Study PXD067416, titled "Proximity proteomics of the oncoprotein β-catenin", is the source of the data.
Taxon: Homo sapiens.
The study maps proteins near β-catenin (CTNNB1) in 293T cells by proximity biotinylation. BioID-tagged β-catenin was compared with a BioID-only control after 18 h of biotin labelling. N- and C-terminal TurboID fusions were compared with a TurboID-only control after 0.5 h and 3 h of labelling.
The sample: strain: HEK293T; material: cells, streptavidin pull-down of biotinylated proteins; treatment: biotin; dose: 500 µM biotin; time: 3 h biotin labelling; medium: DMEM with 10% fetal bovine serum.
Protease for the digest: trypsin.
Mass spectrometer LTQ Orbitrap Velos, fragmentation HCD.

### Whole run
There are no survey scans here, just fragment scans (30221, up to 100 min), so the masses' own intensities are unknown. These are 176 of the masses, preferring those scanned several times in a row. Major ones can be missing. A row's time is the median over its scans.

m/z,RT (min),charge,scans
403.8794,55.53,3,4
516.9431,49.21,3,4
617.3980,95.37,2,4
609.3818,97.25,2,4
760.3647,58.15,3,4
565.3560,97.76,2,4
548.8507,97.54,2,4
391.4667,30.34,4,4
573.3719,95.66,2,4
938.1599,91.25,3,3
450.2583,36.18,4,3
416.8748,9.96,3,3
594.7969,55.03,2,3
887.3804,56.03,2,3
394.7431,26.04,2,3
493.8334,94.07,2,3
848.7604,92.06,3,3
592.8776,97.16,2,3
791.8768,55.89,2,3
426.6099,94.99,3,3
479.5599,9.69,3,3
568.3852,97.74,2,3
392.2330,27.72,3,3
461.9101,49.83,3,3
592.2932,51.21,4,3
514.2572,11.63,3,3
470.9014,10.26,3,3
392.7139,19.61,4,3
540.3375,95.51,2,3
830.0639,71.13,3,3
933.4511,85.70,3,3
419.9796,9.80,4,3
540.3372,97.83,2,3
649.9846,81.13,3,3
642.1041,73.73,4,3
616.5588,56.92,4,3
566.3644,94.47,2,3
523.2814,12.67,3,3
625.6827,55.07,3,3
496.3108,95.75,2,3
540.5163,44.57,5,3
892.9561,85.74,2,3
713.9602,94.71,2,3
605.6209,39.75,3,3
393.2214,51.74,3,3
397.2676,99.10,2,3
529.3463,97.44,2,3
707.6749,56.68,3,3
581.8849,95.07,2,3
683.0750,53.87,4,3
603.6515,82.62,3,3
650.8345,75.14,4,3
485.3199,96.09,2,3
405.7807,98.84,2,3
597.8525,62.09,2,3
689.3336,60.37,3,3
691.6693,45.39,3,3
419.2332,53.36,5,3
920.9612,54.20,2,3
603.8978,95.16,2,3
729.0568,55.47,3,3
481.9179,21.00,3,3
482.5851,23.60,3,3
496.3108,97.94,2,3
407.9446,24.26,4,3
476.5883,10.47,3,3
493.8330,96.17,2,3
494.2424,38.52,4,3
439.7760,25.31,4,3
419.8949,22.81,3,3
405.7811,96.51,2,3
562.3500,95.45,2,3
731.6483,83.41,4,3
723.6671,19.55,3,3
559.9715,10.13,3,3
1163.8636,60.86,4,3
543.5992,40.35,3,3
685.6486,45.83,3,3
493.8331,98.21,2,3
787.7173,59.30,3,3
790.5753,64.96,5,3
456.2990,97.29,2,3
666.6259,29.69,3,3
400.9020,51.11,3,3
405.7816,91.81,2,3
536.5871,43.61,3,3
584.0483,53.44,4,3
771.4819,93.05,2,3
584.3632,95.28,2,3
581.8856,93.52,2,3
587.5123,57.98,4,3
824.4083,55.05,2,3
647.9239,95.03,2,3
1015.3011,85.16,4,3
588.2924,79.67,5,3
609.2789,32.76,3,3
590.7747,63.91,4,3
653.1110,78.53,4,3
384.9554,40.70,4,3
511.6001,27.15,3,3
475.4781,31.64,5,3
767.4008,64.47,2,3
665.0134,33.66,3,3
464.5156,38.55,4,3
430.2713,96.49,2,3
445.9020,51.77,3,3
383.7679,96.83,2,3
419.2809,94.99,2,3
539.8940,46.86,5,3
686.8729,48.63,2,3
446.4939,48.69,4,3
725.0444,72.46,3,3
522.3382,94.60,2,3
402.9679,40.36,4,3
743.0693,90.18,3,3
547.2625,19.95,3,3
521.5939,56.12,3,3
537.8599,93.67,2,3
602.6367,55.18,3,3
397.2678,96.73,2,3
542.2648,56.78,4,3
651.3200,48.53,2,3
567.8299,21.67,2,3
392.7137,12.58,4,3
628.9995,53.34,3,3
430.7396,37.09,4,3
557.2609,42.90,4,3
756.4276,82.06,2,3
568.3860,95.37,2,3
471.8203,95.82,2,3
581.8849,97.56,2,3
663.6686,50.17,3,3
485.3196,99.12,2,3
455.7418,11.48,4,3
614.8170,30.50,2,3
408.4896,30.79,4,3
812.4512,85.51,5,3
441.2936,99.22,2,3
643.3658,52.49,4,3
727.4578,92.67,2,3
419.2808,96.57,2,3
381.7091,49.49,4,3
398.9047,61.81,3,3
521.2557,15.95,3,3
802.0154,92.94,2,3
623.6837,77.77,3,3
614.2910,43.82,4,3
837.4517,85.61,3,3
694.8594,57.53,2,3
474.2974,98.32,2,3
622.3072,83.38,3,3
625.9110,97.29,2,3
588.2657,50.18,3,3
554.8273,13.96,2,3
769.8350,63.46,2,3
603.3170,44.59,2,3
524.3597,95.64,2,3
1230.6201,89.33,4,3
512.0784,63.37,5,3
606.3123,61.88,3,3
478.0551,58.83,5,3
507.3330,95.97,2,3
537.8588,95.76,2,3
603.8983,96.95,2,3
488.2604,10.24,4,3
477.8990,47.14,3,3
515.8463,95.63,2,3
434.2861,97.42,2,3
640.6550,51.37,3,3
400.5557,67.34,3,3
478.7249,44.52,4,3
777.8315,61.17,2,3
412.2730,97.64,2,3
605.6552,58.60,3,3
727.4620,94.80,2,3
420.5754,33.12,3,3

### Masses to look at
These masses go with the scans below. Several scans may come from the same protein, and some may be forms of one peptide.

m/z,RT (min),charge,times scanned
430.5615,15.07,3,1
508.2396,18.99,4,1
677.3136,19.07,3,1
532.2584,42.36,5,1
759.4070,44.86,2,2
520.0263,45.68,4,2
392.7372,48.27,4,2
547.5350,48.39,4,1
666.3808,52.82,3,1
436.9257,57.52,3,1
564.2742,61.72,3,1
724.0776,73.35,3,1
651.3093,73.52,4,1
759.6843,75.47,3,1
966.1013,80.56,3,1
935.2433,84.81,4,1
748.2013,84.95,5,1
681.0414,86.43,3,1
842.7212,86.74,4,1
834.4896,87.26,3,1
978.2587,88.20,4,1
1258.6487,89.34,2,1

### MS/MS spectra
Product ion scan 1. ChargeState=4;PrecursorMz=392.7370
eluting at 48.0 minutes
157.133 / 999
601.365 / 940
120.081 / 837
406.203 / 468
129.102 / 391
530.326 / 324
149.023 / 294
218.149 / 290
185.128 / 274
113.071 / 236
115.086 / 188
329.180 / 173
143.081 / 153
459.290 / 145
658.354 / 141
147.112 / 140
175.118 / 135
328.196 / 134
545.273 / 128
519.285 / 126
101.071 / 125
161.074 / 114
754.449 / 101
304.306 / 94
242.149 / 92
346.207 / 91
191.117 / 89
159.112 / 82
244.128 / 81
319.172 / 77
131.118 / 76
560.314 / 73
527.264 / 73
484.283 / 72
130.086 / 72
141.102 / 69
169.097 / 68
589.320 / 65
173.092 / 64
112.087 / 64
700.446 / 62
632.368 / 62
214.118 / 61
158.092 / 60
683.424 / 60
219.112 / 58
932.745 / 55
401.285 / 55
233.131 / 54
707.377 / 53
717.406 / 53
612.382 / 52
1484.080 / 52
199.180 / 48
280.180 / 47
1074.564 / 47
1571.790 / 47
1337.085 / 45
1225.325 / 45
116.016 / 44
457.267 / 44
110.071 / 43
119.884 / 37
Possible peptides:
1. LRVDKAAAAAAALQAK | 99%
Source protein: Large ribosomal subunit protein uL4 (RPL4, P36578)
Fragment assignments: 601.365 -> y6; 129.102 -> y1-H2O; 530.326 -> y5; 218.149 -> y2; 329.180 -> y3-NH3; 459.290 -> y4; 147.112 -> y1; 328.196 -> y7-NH3++; 101.071 -> imm. Q; 754.449 -> b7; 346.207 -> y3; 484.283 -> b4; 130.086 -> y1-NH3; 112.087 -> imm. R-NH3; 214.118 -> internal-AAA; 683.424 -> b6; 612.382 -> b5
Probably co-isolated: GMDKILLSSGR, 3+, precursor 392.89. Ions: 175.118 -> y1; 319.172 -> y3; 406.203 -> y4; 519.285 -> y5; 545.273 -> b5; 632.368 -> y6; 658.354 -> b6

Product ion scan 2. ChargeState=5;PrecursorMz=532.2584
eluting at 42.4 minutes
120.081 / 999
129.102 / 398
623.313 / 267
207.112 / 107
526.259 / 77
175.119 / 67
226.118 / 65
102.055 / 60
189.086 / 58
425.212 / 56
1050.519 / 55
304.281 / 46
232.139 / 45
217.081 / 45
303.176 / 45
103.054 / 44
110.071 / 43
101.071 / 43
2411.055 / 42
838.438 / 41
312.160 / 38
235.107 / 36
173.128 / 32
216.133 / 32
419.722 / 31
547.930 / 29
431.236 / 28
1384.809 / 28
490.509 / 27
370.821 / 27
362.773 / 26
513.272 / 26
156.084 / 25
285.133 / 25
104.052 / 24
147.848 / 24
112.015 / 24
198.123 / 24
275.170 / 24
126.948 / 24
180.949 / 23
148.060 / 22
Possible peptides:
1. FSEEKFHFSDKPQPDSKPTYSR | 90%
Source protein: Bromodomain adjacent to zinc finger domain protein 1A (BAZ1A, Q9NRL2)
Fragment assignments: 120.081 -> imm. F; 623.313 -> y5; 207.112 -> a2; 526.259 -> y4; 175.119 -> y1; 226.118 -> internal-PQ; 102.055 -> imm. E; 189.086 -> internal-SE-CO; 425.212 -> y3; 1050.519 -> y9; 217.081 -> internal-SE; 110.071 -> imm. H; 101.071 -> imm. Q; 838.438 -> y7; 312.160 -> y5++; 235.107 -> b2; 216.133 -> internal-SK; 419.722 -> y7++; 285.133 -> internal-FH; 198.123 -> internal-PQ-CO

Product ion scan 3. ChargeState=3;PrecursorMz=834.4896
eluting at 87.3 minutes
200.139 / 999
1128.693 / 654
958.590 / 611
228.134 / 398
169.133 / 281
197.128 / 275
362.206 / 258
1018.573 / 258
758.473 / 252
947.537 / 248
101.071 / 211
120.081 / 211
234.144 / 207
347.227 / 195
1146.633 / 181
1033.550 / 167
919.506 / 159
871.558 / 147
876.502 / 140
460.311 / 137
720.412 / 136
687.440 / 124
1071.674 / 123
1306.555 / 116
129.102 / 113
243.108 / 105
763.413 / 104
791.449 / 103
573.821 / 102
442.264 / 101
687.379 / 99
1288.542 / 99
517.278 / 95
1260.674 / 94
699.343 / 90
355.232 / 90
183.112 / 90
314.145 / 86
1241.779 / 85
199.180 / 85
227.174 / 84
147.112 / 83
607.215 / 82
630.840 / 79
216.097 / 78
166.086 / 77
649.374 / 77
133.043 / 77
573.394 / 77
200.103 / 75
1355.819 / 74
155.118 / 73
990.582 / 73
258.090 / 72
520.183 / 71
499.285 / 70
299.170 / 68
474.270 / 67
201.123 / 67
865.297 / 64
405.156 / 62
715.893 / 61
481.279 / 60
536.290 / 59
Possible peptides:
1. NIPRGPQLAAQNLGISLANLLLSK | 99%
Source protein: Porphobilinogen deaminase (HMBS, P08397)
Fragment assignments: 200.139 -> a2; 1128.693 -> y11; 958.590 -> y9; 228.134 -> b2; 1018.573 -> b10; 758.473 -> y7; 947.537 -> b9; 101.071 -> imm. Q; 234.144 -> y2; 347.227 -> y3; 1146.633 -> b11; 871.558 -> y8; 876.502 -> b8; 460.311 -> y4; 687.440 -> y6; 1071.674 -> y10; 129.102 -> y1-H2O; 243.108 -> internal-QN; 763.413 -> b7; 573.821 -> b11++; 687.379 -> b13++; 1260.674 -> b12; 183.112 -> internal-IS-H2O; 314.145 -> internal-AQN; 1241.779 -> y12; 199.180 -> internal-LL-CO; 227.174 -> internal-LL; 147.112 -> y1; 630.840 -> b12++; 649.374 -> internal-PRGPQL; 573.394 -> y5; 200.103 -> internal-AQ; 1355.819 -> y13; 990.582 -> a10; 299.170 -> internal-LAN; 474.270 -> b9++; 201.123 -> internal-IS; 715.893 -> b14++; 536.290 -> internal-PRGPQ

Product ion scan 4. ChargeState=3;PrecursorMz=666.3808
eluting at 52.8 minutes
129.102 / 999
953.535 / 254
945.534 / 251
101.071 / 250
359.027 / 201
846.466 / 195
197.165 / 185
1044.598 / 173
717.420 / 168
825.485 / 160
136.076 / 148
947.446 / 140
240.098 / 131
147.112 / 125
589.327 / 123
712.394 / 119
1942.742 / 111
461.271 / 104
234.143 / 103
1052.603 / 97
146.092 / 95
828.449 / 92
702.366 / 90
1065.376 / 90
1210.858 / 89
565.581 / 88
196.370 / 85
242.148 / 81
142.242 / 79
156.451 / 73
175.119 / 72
Possible peptides:
1. KILQDGGLQVVEKQNLSK | 99%
Source protein: D-3-phosphoglycerate dehydrogenase (PHGDH, O43175)
Fragment assignments: 129.102 -> y1-H2O; 953.535 -> b9; 945.534 -> y8; 101.071 -> imm. Q; 846.466 -> y7; 1044.598 -> y9; 717.420 -> y6; 825.485 -> b8; 147.112 -> y1; 589.327 -> y5; 712.394 -> b7; 461.271 -> y4; 234.143 -> y2; 1052.603 -> b10; 828.449 -> y7-H2O

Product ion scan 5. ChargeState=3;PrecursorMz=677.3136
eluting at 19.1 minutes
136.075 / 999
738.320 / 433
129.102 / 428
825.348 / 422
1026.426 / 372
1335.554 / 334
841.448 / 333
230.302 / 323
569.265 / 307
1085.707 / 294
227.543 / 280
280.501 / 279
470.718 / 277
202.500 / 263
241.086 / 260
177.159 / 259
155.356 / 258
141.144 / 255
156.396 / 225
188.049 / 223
Possible peptides:
1. KRAGDELAYNSSSAC[+57.0215]ASSR | 60%
2. none of these | 40%
Source protein: CDK2-associated and cullin domain-containing protein 1 (CACUL1, Q86Y37), if the peptide is right
Fragment assignments: 136.075 -> imm. Y; 738.320 -> y7; 825.348 -> y8; 1026.426 -> y10; 841.448 -> b8

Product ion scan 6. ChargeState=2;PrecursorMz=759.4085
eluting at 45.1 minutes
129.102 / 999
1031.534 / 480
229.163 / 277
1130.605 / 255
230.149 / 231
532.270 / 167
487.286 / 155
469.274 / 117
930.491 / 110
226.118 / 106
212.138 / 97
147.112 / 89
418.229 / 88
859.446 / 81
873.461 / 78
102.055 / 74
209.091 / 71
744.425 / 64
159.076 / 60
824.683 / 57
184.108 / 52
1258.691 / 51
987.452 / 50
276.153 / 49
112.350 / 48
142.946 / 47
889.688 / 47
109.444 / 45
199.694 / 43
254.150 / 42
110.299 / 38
Possible peptides:
1. SATKVTADVINAAEK | 99%
Source protein: D-3-phosphoglycerate dehydrogenase (PHGDH, O43175)
Fragment assignments: 129.102 -> y1-H2O; 1031.534 -> y10; 1130.605 -> y11; 230.149 -> internal-TK; 532.270 -> y5; 487.286 -> b5; 469.274 -> b5-H2O; 930.491 -> y9; 212.138 -> internal-TK-H2O; 147.112 -> y1; 418.229 -> y4; 859.446 -> y8; 873.461 -> b9; 102.055 -> imm. E; 744.425 -> y7; 159.076 -> b2; 1258.691 -> y12; 276.153 -> y2

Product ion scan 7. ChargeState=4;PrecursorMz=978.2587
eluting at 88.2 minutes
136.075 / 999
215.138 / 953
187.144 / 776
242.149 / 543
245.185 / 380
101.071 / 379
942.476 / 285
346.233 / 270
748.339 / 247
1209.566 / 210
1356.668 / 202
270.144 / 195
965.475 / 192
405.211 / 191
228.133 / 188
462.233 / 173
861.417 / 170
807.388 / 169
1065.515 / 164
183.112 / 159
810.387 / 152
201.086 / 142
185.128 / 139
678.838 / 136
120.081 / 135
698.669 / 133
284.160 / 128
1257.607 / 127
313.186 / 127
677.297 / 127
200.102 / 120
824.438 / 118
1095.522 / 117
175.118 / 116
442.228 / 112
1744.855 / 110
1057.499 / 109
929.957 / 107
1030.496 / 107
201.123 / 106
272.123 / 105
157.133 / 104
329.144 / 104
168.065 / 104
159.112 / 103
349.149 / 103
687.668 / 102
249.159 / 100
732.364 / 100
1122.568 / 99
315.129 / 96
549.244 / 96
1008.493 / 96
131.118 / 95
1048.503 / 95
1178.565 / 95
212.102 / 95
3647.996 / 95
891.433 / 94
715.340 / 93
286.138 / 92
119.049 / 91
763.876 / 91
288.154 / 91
Possible peptides:
1. LSTAC[+57.0215]PGRVPSMVSTSLNAEALQYLQGYLQAASVTLL | 90%
Source protein: Exportin-2 (CSE1L, P55060)
Fragment assignments: 136.075 -> imm. Y; 245.185 -> y2; 101.071 -> imm. Q; 942.476 -> b9; 346.233 -> y3; 1356.668 -> b13; 270.144 -> internal-VST-H2O; 965.475 -> b19++; 405.211 -> internal-LQY; 462.233 -> internal-YLQG; 807.388 -> b16-H2O++; 1065.515 -> b21++; 183.112 -> b2-H2O; 678.838 -> b13++; 284.160 -> b3-H2O; 1257.607 -> b12; 313.186 -> internal-ALQ; 442.228 -> internal-EALQ; 1744.855 -> b17; 929.957 -> b18++; 201.123 -> b2; 272.123 -> internal-AEA; 349.149 -> internal-QGY; 315.129 -> internal-NAE; 763.876 -> b15-H2O++; 288.154 -> internal-VST

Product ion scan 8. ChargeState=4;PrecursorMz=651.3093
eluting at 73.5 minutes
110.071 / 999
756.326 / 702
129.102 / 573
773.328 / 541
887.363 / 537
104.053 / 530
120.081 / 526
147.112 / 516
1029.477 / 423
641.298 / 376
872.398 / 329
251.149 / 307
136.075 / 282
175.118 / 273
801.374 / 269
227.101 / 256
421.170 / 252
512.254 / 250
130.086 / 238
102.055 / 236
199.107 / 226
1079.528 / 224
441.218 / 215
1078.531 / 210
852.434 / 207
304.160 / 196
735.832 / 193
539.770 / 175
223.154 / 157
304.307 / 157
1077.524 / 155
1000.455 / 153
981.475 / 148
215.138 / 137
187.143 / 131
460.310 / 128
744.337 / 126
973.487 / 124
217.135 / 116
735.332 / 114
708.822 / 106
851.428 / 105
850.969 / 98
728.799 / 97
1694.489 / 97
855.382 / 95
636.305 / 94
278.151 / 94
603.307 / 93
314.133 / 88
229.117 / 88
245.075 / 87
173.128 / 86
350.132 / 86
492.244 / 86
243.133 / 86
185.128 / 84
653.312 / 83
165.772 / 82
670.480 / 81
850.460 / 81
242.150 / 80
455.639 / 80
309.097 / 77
Possible peptides:
1. ESLREADLDHYSAIIMDEAHER isolated at M+2 | 99%
Source protein: Pre-mRNA-splicing factor ATP-dependent RNA helicase PRP16 (DHX38, Q92620)
Fragment assignments: 110.071 -> imm. H; 756.326 -> y6; 887.363 -> y7; 104.053 -> imm. M; 1029.477 -> b9; 641.298 -> y5; 136.075 -> imm. Y; 175.118 -> y1; 801.374 -> b7; 512.254 -> y4; 102.055 -> a1; 441.218 -> y3; 304.160 -> y2; 735.832 -> b13-NH3++; 1000.455 -> y8; 744.337 -> b13++; 735.332 -> b13-H2O++; 708.822 -> b12++; 636.305 -> y11++; 229.117 -> internal-DL; 245.075 -> internal-DE; 185.128 -> internal-AI

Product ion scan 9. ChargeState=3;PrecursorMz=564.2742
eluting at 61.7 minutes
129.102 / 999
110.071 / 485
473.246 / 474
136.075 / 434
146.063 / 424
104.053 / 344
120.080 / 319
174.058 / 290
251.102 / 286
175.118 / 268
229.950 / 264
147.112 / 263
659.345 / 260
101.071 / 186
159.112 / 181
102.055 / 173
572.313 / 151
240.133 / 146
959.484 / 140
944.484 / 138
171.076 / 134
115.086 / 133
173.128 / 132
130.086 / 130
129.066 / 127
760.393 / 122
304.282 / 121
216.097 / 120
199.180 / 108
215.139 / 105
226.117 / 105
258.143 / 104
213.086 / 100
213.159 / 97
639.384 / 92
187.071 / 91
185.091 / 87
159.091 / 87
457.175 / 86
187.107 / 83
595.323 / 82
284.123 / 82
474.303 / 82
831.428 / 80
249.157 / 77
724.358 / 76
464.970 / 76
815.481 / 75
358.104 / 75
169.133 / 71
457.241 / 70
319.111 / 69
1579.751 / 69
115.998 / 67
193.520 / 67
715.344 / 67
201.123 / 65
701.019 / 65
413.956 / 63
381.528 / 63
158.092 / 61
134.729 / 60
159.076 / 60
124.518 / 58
Possible peptides:
1. [+42.0106]-MDSVEKGAATSVSNPR | 99%
Source protein: N-acylneuraminate cytidylyltransferase (CMAS, Q8NFW8)
Fragment assignments: 473.246 -> y4; 146.063 -> a1; 104.053 -> imm. M; 174.058 -> b1; 175.118 -> y1; 659.345 -> y6; 102.055 -> imm. E; 572.313 -> y5; 959.484 -> y10; 760.393 -> y7; 457.175 -> b4-H2O; 831.428 -> y8; 358.104 -> b3-H2O; 158.092 -> y1-NH3

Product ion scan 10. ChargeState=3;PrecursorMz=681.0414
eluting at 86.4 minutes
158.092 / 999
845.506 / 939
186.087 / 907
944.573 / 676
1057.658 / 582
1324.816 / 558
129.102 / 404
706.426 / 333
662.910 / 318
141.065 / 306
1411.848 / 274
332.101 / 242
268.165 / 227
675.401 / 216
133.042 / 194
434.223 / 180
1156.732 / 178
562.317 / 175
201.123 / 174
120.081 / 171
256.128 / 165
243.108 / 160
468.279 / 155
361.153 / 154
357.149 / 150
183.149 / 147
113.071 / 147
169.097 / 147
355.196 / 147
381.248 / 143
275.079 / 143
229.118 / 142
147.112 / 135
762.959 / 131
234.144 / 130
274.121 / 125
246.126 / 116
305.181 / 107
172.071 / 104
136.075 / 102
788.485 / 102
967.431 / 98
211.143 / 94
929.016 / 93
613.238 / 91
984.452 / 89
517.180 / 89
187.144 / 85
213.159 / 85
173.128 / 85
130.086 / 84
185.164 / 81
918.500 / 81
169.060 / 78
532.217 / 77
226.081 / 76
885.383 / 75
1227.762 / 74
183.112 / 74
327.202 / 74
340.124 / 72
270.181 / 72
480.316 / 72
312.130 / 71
Possible peptides:
1. NAGNC[+57.0215]LSPAVIVGLLKEASK | 99%
Source protein: D-3-phosphoglycerate dehydrogenase (PHGDH, O43175)
Fragment assignments: 158.092 -> a2; 845.506 -> y8; 186.087 -> b2; 944.573 -> y9; 1057.658 -> y10; 1324.816 -> y13; 129.102 -> y1-H2O; 706.426 -> y14++; 662.910 -> y13++; 1411.848 -> y14; 332.101 -> internal-GNC[+57.0215]; 268.165 -> internal-PAV; 675.401 -> y6; 133.042 -> imm. C(cam); 434.223 -> y4; 1156.732 -> y11; 562.317 -> y5; 201.123 -> internal-LS; 256.128 -> internal-SPA; 243.108 -> b3; 361.153 -> internal-C[+57.0215]LS; 357.149 -> b4; 169.097 -> internal-PA; 355.196 -> internal-SPAV; 381.248 -> internal-PAVI; 275.079 -> internal-NC[+57.0215]; 147.112 -> y1; 234.144 -> y2; 274.121 -> internal-C[+57.0215]L; 246.126 -> internal-C[+57.0215]L-CO; 305.181 -> y3; 172.071 -> internal-GN; 788.485 -> y7; 967.431 -> b10-NH3; 613.238 -> b6-NH3; 984.452 -> b10; 517.180 -> b5; 213.159 -> internal-VI; 173.128 -> internal-LS-CO; 130.086 -> y1-NH3; 185.164 -> internal-VI-CO; 169.060 -> b2-NH3; 226.081 -> b3-NH3; 885.383 -> b9; 1227.762 -> y12; 183.112 -> internal-LS-H2O; 340.124 -> b4-NH3; 270.181 -> internal-IVG; 480.316 -> internal-PAVIV

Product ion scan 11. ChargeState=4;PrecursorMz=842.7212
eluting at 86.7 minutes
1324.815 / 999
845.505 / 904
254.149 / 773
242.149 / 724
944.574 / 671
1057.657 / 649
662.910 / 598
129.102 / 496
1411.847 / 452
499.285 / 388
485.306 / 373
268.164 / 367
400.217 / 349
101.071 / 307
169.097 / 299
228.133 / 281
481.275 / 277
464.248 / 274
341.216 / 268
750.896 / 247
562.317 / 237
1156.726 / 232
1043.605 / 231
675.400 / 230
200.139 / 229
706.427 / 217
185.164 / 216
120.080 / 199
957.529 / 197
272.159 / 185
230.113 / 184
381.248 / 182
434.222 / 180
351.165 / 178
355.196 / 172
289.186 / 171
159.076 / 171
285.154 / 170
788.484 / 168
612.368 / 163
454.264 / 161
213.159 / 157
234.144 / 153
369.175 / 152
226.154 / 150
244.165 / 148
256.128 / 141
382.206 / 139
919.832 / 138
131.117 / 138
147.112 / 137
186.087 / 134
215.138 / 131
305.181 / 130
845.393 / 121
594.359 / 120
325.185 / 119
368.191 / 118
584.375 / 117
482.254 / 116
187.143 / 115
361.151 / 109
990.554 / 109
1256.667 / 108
Compared with scan 10, this peptide measures about 1326.75 Da heavier. The peaks in common include scan 10's y8, y9, y10, y11, y13, y13++, y14 and y14++.
Possible peptides:
1. GTIQVITQGTSLKNAGNC[+57.0215]LSPAVIVGLLKEASK | 99%
Source protein: D-3-phosphoglycerate dehydrogenase (PHGDH, O43175)
Fragment assignments: 1324.815 -> y13; 845.505 -> y8; 254.149 -> b3-H2O; 242.149 -> internal-IQ; 944.574 -> y9; 1057.657 -> y10; 662.910 -> y13++; 129.102 -> y1-H2O; 1411.847 -> y14; 499.285 -> b5; 268.164 -> internal-PAV; 400.217 -> b4; 101.071 -> imm. Q; 169.097 -> internal-PA; 228.133 -> internal-QV; 481.275 -> b5-H2O; 341.216 -> internal-IQV; 562.317 -> y5; 1156.726 -> y11; 675.400 -> y6; 200.139 -> internal-QV-CO; 706.427 -> y14++; 185.164 -> internal-VI-CO; 272.159 -> b3; 230.113 -> internal-TQ; 381.248 -> internal-PAVI; 434.222 -> y4; 355.196 -> internal-SPAV; 159.076 -> b2; 788.484 -> y7; 612.368 -> b6; 213.159 -> internal-VI; 234.144 -> y2; 244.165 -> a3; 256.128 -> internal-SPA; 382.206 -> b4-H2O; 147.112 -> y1; 186.087 -> internal-QG; 215.138 -> internal-TI; 305.181 -> y3; 594.359 -> b6-H2O; 584.375 -> a6; 482.254 -> b5-NH3; 187.143 -> internal-TI-CO; 361.151 -> internal-C[+57.0215]LS

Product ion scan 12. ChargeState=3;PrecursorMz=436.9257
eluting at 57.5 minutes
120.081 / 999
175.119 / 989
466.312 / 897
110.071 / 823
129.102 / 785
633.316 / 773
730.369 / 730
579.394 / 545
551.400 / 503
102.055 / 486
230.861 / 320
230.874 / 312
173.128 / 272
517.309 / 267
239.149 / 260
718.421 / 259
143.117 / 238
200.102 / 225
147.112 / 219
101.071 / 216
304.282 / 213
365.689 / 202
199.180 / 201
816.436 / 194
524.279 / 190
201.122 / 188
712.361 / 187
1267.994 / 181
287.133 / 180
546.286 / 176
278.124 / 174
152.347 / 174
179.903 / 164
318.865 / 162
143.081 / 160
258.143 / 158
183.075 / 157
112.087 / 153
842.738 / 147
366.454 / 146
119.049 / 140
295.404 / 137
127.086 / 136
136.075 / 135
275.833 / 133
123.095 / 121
Possible peptides:
1. VRPLLPSELER | 99%
Source protein: Kinesin-like protein KIF20A (KIF20A, O95235)
Fragment assignments: 175.119 -> y1; 466.312 -> b4; 633.316 -> y5; 730.369 -> y6; 579.394 -> b5; 551.400 -> a5; 102.055 -> imm. E; 239.149 -> b2-NH3; 365.689 -> y6++; 712.361 -> y6-H2O; 287.133 -> y2-NH3; 546.286 -> y4; 112.087 -> imm. R-NH3

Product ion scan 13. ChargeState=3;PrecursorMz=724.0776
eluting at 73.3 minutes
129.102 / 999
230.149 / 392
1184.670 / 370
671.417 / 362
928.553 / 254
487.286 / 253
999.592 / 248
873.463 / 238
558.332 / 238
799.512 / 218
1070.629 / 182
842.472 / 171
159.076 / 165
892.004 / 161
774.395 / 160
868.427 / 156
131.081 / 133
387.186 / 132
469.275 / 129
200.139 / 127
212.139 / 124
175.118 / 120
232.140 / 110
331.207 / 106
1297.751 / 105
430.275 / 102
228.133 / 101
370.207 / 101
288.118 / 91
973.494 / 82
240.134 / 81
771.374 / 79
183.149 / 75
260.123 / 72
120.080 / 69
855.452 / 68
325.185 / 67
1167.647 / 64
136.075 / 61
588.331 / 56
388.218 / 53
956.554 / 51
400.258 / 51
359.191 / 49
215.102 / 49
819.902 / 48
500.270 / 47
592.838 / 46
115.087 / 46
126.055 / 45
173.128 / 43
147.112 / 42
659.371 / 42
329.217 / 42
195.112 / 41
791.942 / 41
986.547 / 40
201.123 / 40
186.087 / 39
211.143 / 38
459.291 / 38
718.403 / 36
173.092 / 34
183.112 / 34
Relative to scan 6, this peptide measures about 652.41 Da heavier. Shared peaks include that scan's b2, b5 and b9. Shifted by that mass: scan 6's y1 to 799.512 (y7 here), y2 to 928.553 (y8 here), y4 to 1070.629 (y10 here), y5 to 1184.670 (y11 here).
Possible peptides:
1. SATKVTADVINAAEKLQVVGR | 99%
Source protein: D-3-phosphoglycerate dehydrogenase (PHGDH, O43175)
Fragment assignments: 230.149 -> internal-TK; 1184.670 -> y11; 671.417 -> y6; 928.553 -> y8; 487.286 -> b5; 999.592 -> y9; 873.463 -> b9; 558.332 -> y5; 799.512 -> y7; 1070.629 -> y10; 842.472 -> y16++; 159.076 -> b2; 892.004 -> y17++; 774.395 -> b8; 131.081 -> a2; 387.186 -> internal-VTAD; 469.275 -> b5-H2O; 200.139 -> internal-IN-CO; 212.139 -> internal-TK-H2O; 175.118 -> y1; 232.140 -> y2; 331.207 -> y3; 1297.751 -> y12; 430.275 -> y4; 228.133 -> internal-IN; 370.207 -> b4-H2O; 288.118 -> internal-TAD; 260.123 -> b3; 855.452 -> b9-H2O; 1167.647 -> y11-NH3; 588.331 -> b6; 388.218 -> b4; 400.258 -> y7++; 215.102 -> internal-DV; 592.838 -> y11++; 173.128 -> internal-VT-CO; 659.371 -> b7; 329.217 -> internal-TKV; 791.942 -> y15++; 986.547 -> b10; 201.123 -> internal-VT; 186.087 -> internal-NA; 459.291 -> a5; 718.403 -> parent-NH3+++; 173.092 -> internal-AT; 183.112 -> internal-VT-H2O

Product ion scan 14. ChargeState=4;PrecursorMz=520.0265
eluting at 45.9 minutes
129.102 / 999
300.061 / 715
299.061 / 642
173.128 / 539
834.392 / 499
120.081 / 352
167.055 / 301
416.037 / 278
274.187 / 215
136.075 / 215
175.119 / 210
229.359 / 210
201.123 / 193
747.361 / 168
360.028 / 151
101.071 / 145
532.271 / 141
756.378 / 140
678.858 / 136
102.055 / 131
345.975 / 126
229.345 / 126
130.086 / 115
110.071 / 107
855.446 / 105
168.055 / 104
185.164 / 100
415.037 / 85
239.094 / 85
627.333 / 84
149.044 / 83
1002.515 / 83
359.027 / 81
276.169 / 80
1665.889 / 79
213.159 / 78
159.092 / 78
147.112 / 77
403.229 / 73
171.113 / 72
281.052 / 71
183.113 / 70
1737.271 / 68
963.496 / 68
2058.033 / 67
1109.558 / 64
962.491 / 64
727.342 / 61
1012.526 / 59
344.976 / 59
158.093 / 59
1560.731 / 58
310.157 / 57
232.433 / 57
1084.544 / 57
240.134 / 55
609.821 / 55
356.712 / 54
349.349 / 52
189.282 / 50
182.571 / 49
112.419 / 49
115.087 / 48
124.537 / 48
Possible peptides:
1. IGHRYIEVFKSSQEEVR | 98%
Source protein: Heterogeneous nuclear ribonucleoprotein F (HNRNPF, P52597)
Fragment assignments: 834.392 -> y7; 120.081 -> imm. F; 274.187 -> y2; 136.075 -> imm. Y; 175.119 -> y1; 747.361 -> y6; 101.071 -> imm. Q; 532.271 -> y4; 102.055 -> imm. E; 110.071 -> imm. H; 627.333 -> b5; 403.229 -> y3; 171.113 -> b2; 963.496 -> y8 isotope; 1109.558 -> y9; 962.491 -> y8; 158.093 -> y1-NH3

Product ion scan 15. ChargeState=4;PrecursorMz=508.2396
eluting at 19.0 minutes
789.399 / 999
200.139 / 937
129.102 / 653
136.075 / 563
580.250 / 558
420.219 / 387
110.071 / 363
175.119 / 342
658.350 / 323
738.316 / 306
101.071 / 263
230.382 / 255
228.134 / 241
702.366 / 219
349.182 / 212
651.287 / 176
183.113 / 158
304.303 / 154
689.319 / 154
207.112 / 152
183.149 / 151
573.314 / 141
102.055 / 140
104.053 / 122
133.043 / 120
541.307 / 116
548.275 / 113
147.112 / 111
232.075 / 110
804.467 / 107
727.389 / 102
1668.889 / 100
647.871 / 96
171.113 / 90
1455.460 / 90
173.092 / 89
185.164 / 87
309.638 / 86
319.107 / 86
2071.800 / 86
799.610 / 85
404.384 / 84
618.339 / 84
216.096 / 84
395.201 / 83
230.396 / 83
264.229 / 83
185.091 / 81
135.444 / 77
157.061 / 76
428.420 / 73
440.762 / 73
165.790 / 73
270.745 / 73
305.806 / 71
Possible peptides:
1. KRAGDELAYNSSSAC[+57.0215]ASSR | 90%
Source protein: CDK2-associated and cullin domain-containing protein 1 (CACUL1, Q86Y37)
Fragment assignments: 136.075 -> imm. Y; 580.250 -> y5; 420.219 -> y4; 175.119 -> y1; 738.316 -> y7; 349.182 -> y3; 651.287 -> y6; 102.055 -> imm. E; 133.043 -> imm. C(cam); 319.107 -> internal-SAC[+57.0215]

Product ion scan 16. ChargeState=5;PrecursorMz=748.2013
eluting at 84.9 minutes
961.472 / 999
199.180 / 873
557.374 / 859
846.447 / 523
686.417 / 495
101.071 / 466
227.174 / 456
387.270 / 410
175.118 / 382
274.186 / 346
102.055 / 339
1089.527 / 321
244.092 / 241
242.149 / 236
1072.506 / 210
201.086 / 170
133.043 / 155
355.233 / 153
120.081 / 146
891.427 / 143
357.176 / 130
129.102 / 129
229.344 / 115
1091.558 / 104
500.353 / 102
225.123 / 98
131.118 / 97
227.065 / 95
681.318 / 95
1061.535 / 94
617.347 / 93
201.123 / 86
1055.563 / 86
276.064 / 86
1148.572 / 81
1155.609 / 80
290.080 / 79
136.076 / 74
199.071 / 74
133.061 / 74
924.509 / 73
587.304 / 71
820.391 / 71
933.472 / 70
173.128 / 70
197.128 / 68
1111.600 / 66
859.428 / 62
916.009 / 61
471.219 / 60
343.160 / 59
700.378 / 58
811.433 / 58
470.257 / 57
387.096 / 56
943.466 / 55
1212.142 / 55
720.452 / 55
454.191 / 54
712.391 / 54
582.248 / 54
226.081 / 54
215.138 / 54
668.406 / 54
Possible peptides:
1. ILQDGGLQVVEKQNLSKEELIAELQDC[+57.0215]EGLIVR | 90%
Source protein: D-3-phosphoglycerate dehydrogenase (PHGDH, O43175)
Fragment assignments: 961.472 -> y8; 199.180 -> a2; 557.374 -> y5; 846.447 -> y7; 686.417 -> y6; 101.071 -> imm. Q; 227.174 -> b2; 387.270 -> y3; 175.118 -> y1; 274.186 -> y2; 102.055 -> imm. E; 1089.527 -> y9; 244.092 -> internal-QD; 242.149 -> internal-LQ; 1072.506 -> y9-NH3; 201.086 -> internal-AE; 133.043 -> imm. C(cam); 355.233 -> b3; 357.176 -> internal-LQD; 500.353 -> y4; 201.123 -> internal-LS; 276.064 -> internal-DC[+57.0215]; 290.080 -> internal-C[+57.0215]E; 924.509 -> b9; 173.128 -> internal-LS-CO; 1111.600 -> b20++; 343.160 -> internal-DGGL; 470.257 -> b4; 943.466 -> y8-H2O; 668.406 -> y6-H2O

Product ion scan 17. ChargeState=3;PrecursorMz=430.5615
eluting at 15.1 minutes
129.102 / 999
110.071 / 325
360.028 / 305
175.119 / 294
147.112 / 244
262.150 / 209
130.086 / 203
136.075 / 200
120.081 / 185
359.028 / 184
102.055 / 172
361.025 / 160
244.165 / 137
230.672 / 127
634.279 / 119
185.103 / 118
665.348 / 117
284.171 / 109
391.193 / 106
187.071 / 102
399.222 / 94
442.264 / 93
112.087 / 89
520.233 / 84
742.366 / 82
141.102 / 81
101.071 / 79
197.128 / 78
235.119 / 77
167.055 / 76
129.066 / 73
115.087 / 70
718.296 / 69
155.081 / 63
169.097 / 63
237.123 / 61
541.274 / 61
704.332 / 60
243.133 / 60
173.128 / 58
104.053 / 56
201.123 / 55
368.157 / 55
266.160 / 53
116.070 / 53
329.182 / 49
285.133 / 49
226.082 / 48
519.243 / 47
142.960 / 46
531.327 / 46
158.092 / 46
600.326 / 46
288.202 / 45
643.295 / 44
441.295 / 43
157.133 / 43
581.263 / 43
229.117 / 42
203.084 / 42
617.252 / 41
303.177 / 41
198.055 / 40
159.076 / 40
Possible peptides:
1. AKEILTNEESR | 99%
Source protein: DnaJ homolog subfamily C member 12 (DNAJC12, Q9UKB3)
Fragment assignments: 175.119 -> y1; 262.150 -> y2; 102.055 -> imm. E; 634.279 -> y5; 391.193 -> y3; 442.264 -> b4; 112.087 -> imm. R-NH3; 520.233 -> y4; 718.296 -> y6-NH3; 329.182 -> b3; 158.092 -> y1-NH3; 617.252 -> y5-NH3

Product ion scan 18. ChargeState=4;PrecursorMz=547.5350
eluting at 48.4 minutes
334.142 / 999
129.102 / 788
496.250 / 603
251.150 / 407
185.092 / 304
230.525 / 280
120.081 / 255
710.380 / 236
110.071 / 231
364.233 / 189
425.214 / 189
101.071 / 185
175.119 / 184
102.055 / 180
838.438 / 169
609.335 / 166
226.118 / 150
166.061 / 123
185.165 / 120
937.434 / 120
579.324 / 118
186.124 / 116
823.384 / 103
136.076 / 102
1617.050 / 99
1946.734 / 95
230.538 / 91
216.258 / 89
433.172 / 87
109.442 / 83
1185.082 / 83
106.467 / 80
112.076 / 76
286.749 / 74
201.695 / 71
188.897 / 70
Possible peptides:
1. IHISQEDNVANKQTLASYR | 99%
Source protein: Bromodomain adjacent to zinc finger domain protein 1A (BAZ1A, Q9NRL2)
Fragment assignments: 496.250 -> y4; 251.150 -> b2; 710.380 -> y6; 110.071 -> imm. H; 364.233 -> b3; 425.214 -> y3; 101.071 -> imm. Q; 175.119 -> y1; 102.055 -> imm. E; 838.438 -> y7; 609.335 -> y5; 937.434 -> b8; 579.324 -> b5; 136.076 -> imm. Y

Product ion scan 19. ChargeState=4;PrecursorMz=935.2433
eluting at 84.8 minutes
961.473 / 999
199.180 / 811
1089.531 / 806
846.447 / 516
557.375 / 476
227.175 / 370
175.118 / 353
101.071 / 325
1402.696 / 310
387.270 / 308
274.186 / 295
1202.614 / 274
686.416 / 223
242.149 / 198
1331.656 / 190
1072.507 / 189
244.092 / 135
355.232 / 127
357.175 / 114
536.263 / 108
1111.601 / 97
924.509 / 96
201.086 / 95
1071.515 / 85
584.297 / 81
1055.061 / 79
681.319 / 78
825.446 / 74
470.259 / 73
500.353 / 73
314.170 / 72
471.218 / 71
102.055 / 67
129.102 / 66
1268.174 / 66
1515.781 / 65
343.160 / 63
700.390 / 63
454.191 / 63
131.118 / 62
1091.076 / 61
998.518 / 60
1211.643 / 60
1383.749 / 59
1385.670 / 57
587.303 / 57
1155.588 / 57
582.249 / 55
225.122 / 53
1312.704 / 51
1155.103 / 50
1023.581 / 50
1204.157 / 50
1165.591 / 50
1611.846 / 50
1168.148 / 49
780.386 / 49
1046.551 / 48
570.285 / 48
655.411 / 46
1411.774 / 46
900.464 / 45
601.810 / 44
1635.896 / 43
Possible peptides:
1. ILQDGGLQVVEKQNLSKEELIAELQDC[+57.0215]EGLIVR isolated at M+1 | 90%
Source protein: D-3-phosphoglycerate dehydrogenase (PHGDH, O43175)
Fragment assignments: 961.473 -> y8; 199.180 -> a2; 1089.531 -> y9; 846.447 -> y7; 557.375 -> y5; 227.175 -> b2; 175.118 -> y1; 101.071 -> imm. Q; 1402.696 -> y12; 387.270 -> y3; 274.186 -> y2; 1202.614 -> y10; 686.416 -> y6; 242.149 -> internal-LQ; 1331.656 -> y11; 1072.507 -> y9-NH3; 244.092 -> internal-QD; 355.232 -> b3; 357.175 -> internal-LQD; 536.263 -> y9-H2O++; 1111.601 -> b20++; 924.509 -> b9; 201.086 -> internal-AE; 1071.515 -> y9-H2O; 584.297 -> b6; 1055.061 -> b19++; 825.446 -> b8; 470.259 -> b4; 500.353 -> y4; 314.170 -> internal-IAE; 102.055 -> imm. E; 1268.174 -> b23++; 1515.781 -> y13; 343.160 -> internal-DGGL; 1385.670 -> y12-NH3; 1023.581 -> b10; 1611.846 -> y14-NH3; 1168.148 -> b21++; 1046.551 -> b19-NH3++; 601.810 -> y10++; 1635.896 -> b15

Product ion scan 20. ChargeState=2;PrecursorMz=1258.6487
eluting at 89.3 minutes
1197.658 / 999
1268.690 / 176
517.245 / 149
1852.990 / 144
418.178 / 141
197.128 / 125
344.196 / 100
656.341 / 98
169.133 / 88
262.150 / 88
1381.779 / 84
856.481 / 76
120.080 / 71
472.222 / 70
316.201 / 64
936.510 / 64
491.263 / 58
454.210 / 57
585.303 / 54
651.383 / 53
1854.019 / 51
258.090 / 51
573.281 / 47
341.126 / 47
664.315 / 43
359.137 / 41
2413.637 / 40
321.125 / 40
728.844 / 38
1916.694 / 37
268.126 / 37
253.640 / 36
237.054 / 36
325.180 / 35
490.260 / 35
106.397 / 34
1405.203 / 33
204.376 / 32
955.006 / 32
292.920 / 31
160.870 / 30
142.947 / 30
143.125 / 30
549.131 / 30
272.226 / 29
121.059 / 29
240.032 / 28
Possible peptides:
1. [+42.0106]-MFPVFPC[+57.0215]TLLAPPFPVLGLDSR | 90%
Source protein: Myc-associated zinc finger protein (MAZ, P56270)
Fragment assignments: 1197.658 -> y11; 1268.690 -> y12; 517.245 -> b4; 1852.990 -> y17; 418.178 -> b3; 197.128 -> internal-PV; 344.196 -> internal-FPV; 656.341 -> internal-PC[+57.0215]TLLA; 169.133 -> internal-PV-CO; 262.150 -> y2; 1381.779 -> y13; 856.481 -> y8; 120.080 -> imm. F; 472.222 -> internal-PC[+57.0215]TL; 491.263 -> internal-FPVF; 585.303 -> internal-PC[+57.0215]TLL; 651.383 -> internal-PPFPVL; 258.090 -> internal-PC[+57.0215]; 341.126 -> internal-PC[+57.0215]T-H2O; 664.315 -> b5; 359.137 -> internal-PC[+57.0215]T; 321.125 -> b2; 490.260 -> y4

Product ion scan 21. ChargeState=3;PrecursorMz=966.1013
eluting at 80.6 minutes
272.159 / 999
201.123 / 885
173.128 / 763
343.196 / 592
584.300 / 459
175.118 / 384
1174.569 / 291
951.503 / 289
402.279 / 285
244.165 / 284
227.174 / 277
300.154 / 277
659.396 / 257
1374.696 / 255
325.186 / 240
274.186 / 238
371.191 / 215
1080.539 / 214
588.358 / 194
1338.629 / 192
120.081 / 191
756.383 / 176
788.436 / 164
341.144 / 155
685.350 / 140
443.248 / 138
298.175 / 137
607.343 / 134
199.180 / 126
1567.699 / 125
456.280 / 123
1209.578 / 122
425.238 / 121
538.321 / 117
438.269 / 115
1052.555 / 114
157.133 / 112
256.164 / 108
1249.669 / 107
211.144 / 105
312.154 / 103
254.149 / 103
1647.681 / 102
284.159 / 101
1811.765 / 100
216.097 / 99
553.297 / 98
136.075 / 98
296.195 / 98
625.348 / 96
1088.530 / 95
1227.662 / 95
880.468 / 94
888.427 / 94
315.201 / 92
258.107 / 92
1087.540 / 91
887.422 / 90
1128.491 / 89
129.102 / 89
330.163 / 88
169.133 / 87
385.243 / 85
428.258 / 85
Possible peptides:
1. SLAALDALNTDDENDEEEYEAWKVR | 90%
Source protein: Microfibrillar-associated protein 1 (MFAP1, P55081)
Fragment assignments: 272.159 -> b3; 201.123 -> b2; 173.128 -> a2; 343.196 -> b4; 175.118 -> y1; 951.503 -> y7; 402.279 -> y3; 244.165 -> a3; 300.154 -> internal-ALD; 659.396 -> y5; 325.186 -> b4-H2O; 274.186 -> y2; 371.191 -> internal-AALD; 1080.539 -> y8; 588.358 -> y4; 1338.629 -> y10; 788.436 -> y6; 1567.699 -> y12; 456.280 -> b5; 1209.578 -> y9; 438.269 -> b5-H2O; 256.164 -> internal-LAA; 254.149 -> b3-H2O; 1811.765 -> y14; 216.097 -> internal-NT; 553.297 -> b6-H2O; 136.075 -> imm. Y; 315.201 -> a4

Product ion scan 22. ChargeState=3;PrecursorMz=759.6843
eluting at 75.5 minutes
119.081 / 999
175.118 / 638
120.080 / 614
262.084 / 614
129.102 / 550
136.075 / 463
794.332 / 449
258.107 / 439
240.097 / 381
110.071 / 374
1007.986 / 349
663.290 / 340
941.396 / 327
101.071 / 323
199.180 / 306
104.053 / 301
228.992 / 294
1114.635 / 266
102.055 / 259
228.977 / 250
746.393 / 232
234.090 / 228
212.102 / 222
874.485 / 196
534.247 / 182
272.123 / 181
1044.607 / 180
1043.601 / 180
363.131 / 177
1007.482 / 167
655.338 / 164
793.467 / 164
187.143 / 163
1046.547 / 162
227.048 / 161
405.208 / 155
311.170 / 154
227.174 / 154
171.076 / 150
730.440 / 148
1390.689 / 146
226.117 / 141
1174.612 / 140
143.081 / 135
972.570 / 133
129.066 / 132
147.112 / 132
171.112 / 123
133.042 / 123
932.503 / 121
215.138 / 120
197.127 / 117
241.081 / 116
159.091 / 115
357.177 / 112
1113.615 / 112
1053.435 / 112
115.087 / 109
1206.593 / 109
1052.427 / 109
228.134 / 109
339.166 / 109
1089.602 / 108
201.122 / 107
Possible peptides:
1. TC[+57.0215]TFILRGGAEQFMEETER isolated at M+2 | 98%
Source protein: T-complex protein 1 subunit eta (CCT7, Q99832)
Fragment assignments: 175.118 -> y1; 120.080 -> imm. F; 262.084 -> b2; 794.332 -> y6; 258.107 -> internal-GAE; 240.097 -> internal-GAE-H2O; 1007.986 -> y17++ isotope; 663.290 -> y5; 941.396 -> y7; 101.071 -> imm. Q; 104.053 -> imm. M; 102.055 -> imm. E; 234.090 -> a2; 534.247 -> y4; 363.131 -> b3; 1007.482 -> y17++; 405.208 -> y3; 133.042 -> imm. C(cam); 1053.435 -> y8-NH3 isotope; 1206.593 -> b11; 1052.427 -> y8-NH3

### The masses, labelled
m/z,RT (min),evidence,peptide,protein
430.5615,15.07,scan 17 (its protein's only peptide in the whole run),AKEILTNEESR,DNAJC12 (rests on one peptide)
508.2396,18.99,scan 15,KRAGDELAYNSSSAC[+57.0215]ASSR,CACUL1
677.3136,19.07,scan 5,KRAGDELAYNSSSAC[+57.0215]ASSR (uncertain),"CACUL1, if the peptide is right"
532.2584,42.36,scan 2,FSEEKFHFSDKPQPDSKPTYSR,BAZ1A
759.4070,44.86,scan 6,SATKVTADVINAAEK,PHGDH
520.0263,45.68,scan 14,IGHRYIEVFKSSQEEVR,HNRNPF
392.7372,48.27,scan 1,LRVDKAAAAAAALQAK,RPL4
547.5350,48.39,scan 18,IHISQEDNVANKQTLASYR,BAZ1A
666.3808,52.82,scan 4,KILQDGGLQVVEKQNLSK,PHGDH
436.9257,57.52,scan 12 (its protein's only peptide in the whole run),VRPLLPSELER,KIF20A (rests on one peptide)
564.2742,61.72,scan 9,[+42.0106]-MDSVEKGAATSVSNPR,CMAS
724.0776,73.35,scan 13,SATKVTADVINAAEKLQVVGR,PHGDH
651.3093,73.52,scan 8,ESLREADLDHYSAIIMDEAHER isolated at M+2,DHX38
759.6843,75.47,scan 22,TC[+57.0215]TFILRGGAEQFMEETER isolated at M+2,CCT7
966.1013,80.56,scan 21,SLAALDALNTDDENDEEEYEAWKVR,MFAP1
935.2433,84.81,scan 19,ILQDGGLQVVEKQNLSKEELIAELQDC[+57.0215]EGLIVR isolated at M+1,PHGDH
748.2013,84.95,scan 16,ILQDGGLQVVEKQNLSKEELIAELQDC[+57.0215]EGLIVR,PHGDH
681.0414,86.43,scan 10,NAGNC[+57.0215]LSPAVIVGLLKEASK,PHGDH
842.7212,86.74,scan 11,GTIQVITQGTSLKNAGNC[+57.0215]LSPAVIVGLLKEASK,PHGDH
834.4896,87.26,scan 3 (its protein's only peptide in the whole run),NIPRGPQLAAQNLGISLANLLLSK,HMBS (rests on one peptide)
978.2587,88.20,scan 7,LSTAC[+57.0215]PGRVPSMVSTSLNAEALQYLQGYLQAASVTLL,CSE1L
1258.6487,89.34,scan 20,[+42.0106]-MFPVFPC[+57.0215]TLLAPPFPVLGLDSR,MAZ

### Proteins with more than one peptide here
- Scans 2 and 18: 2 peptides of Bromodomain adjacent to zinc finger domain protein 1A (BAZ1A, Q9NRL2). These scans cover residues 283-301 and 936-957 of its 1556 residues.
- Scans 4, 6, 10, 11, 13, 16 and 19: 6 peptides of D-3-phosphoglycerate dehydrogenase (PHGDH, O43175). These scans cover residues 21-75 and 352-384 of its 533 residues.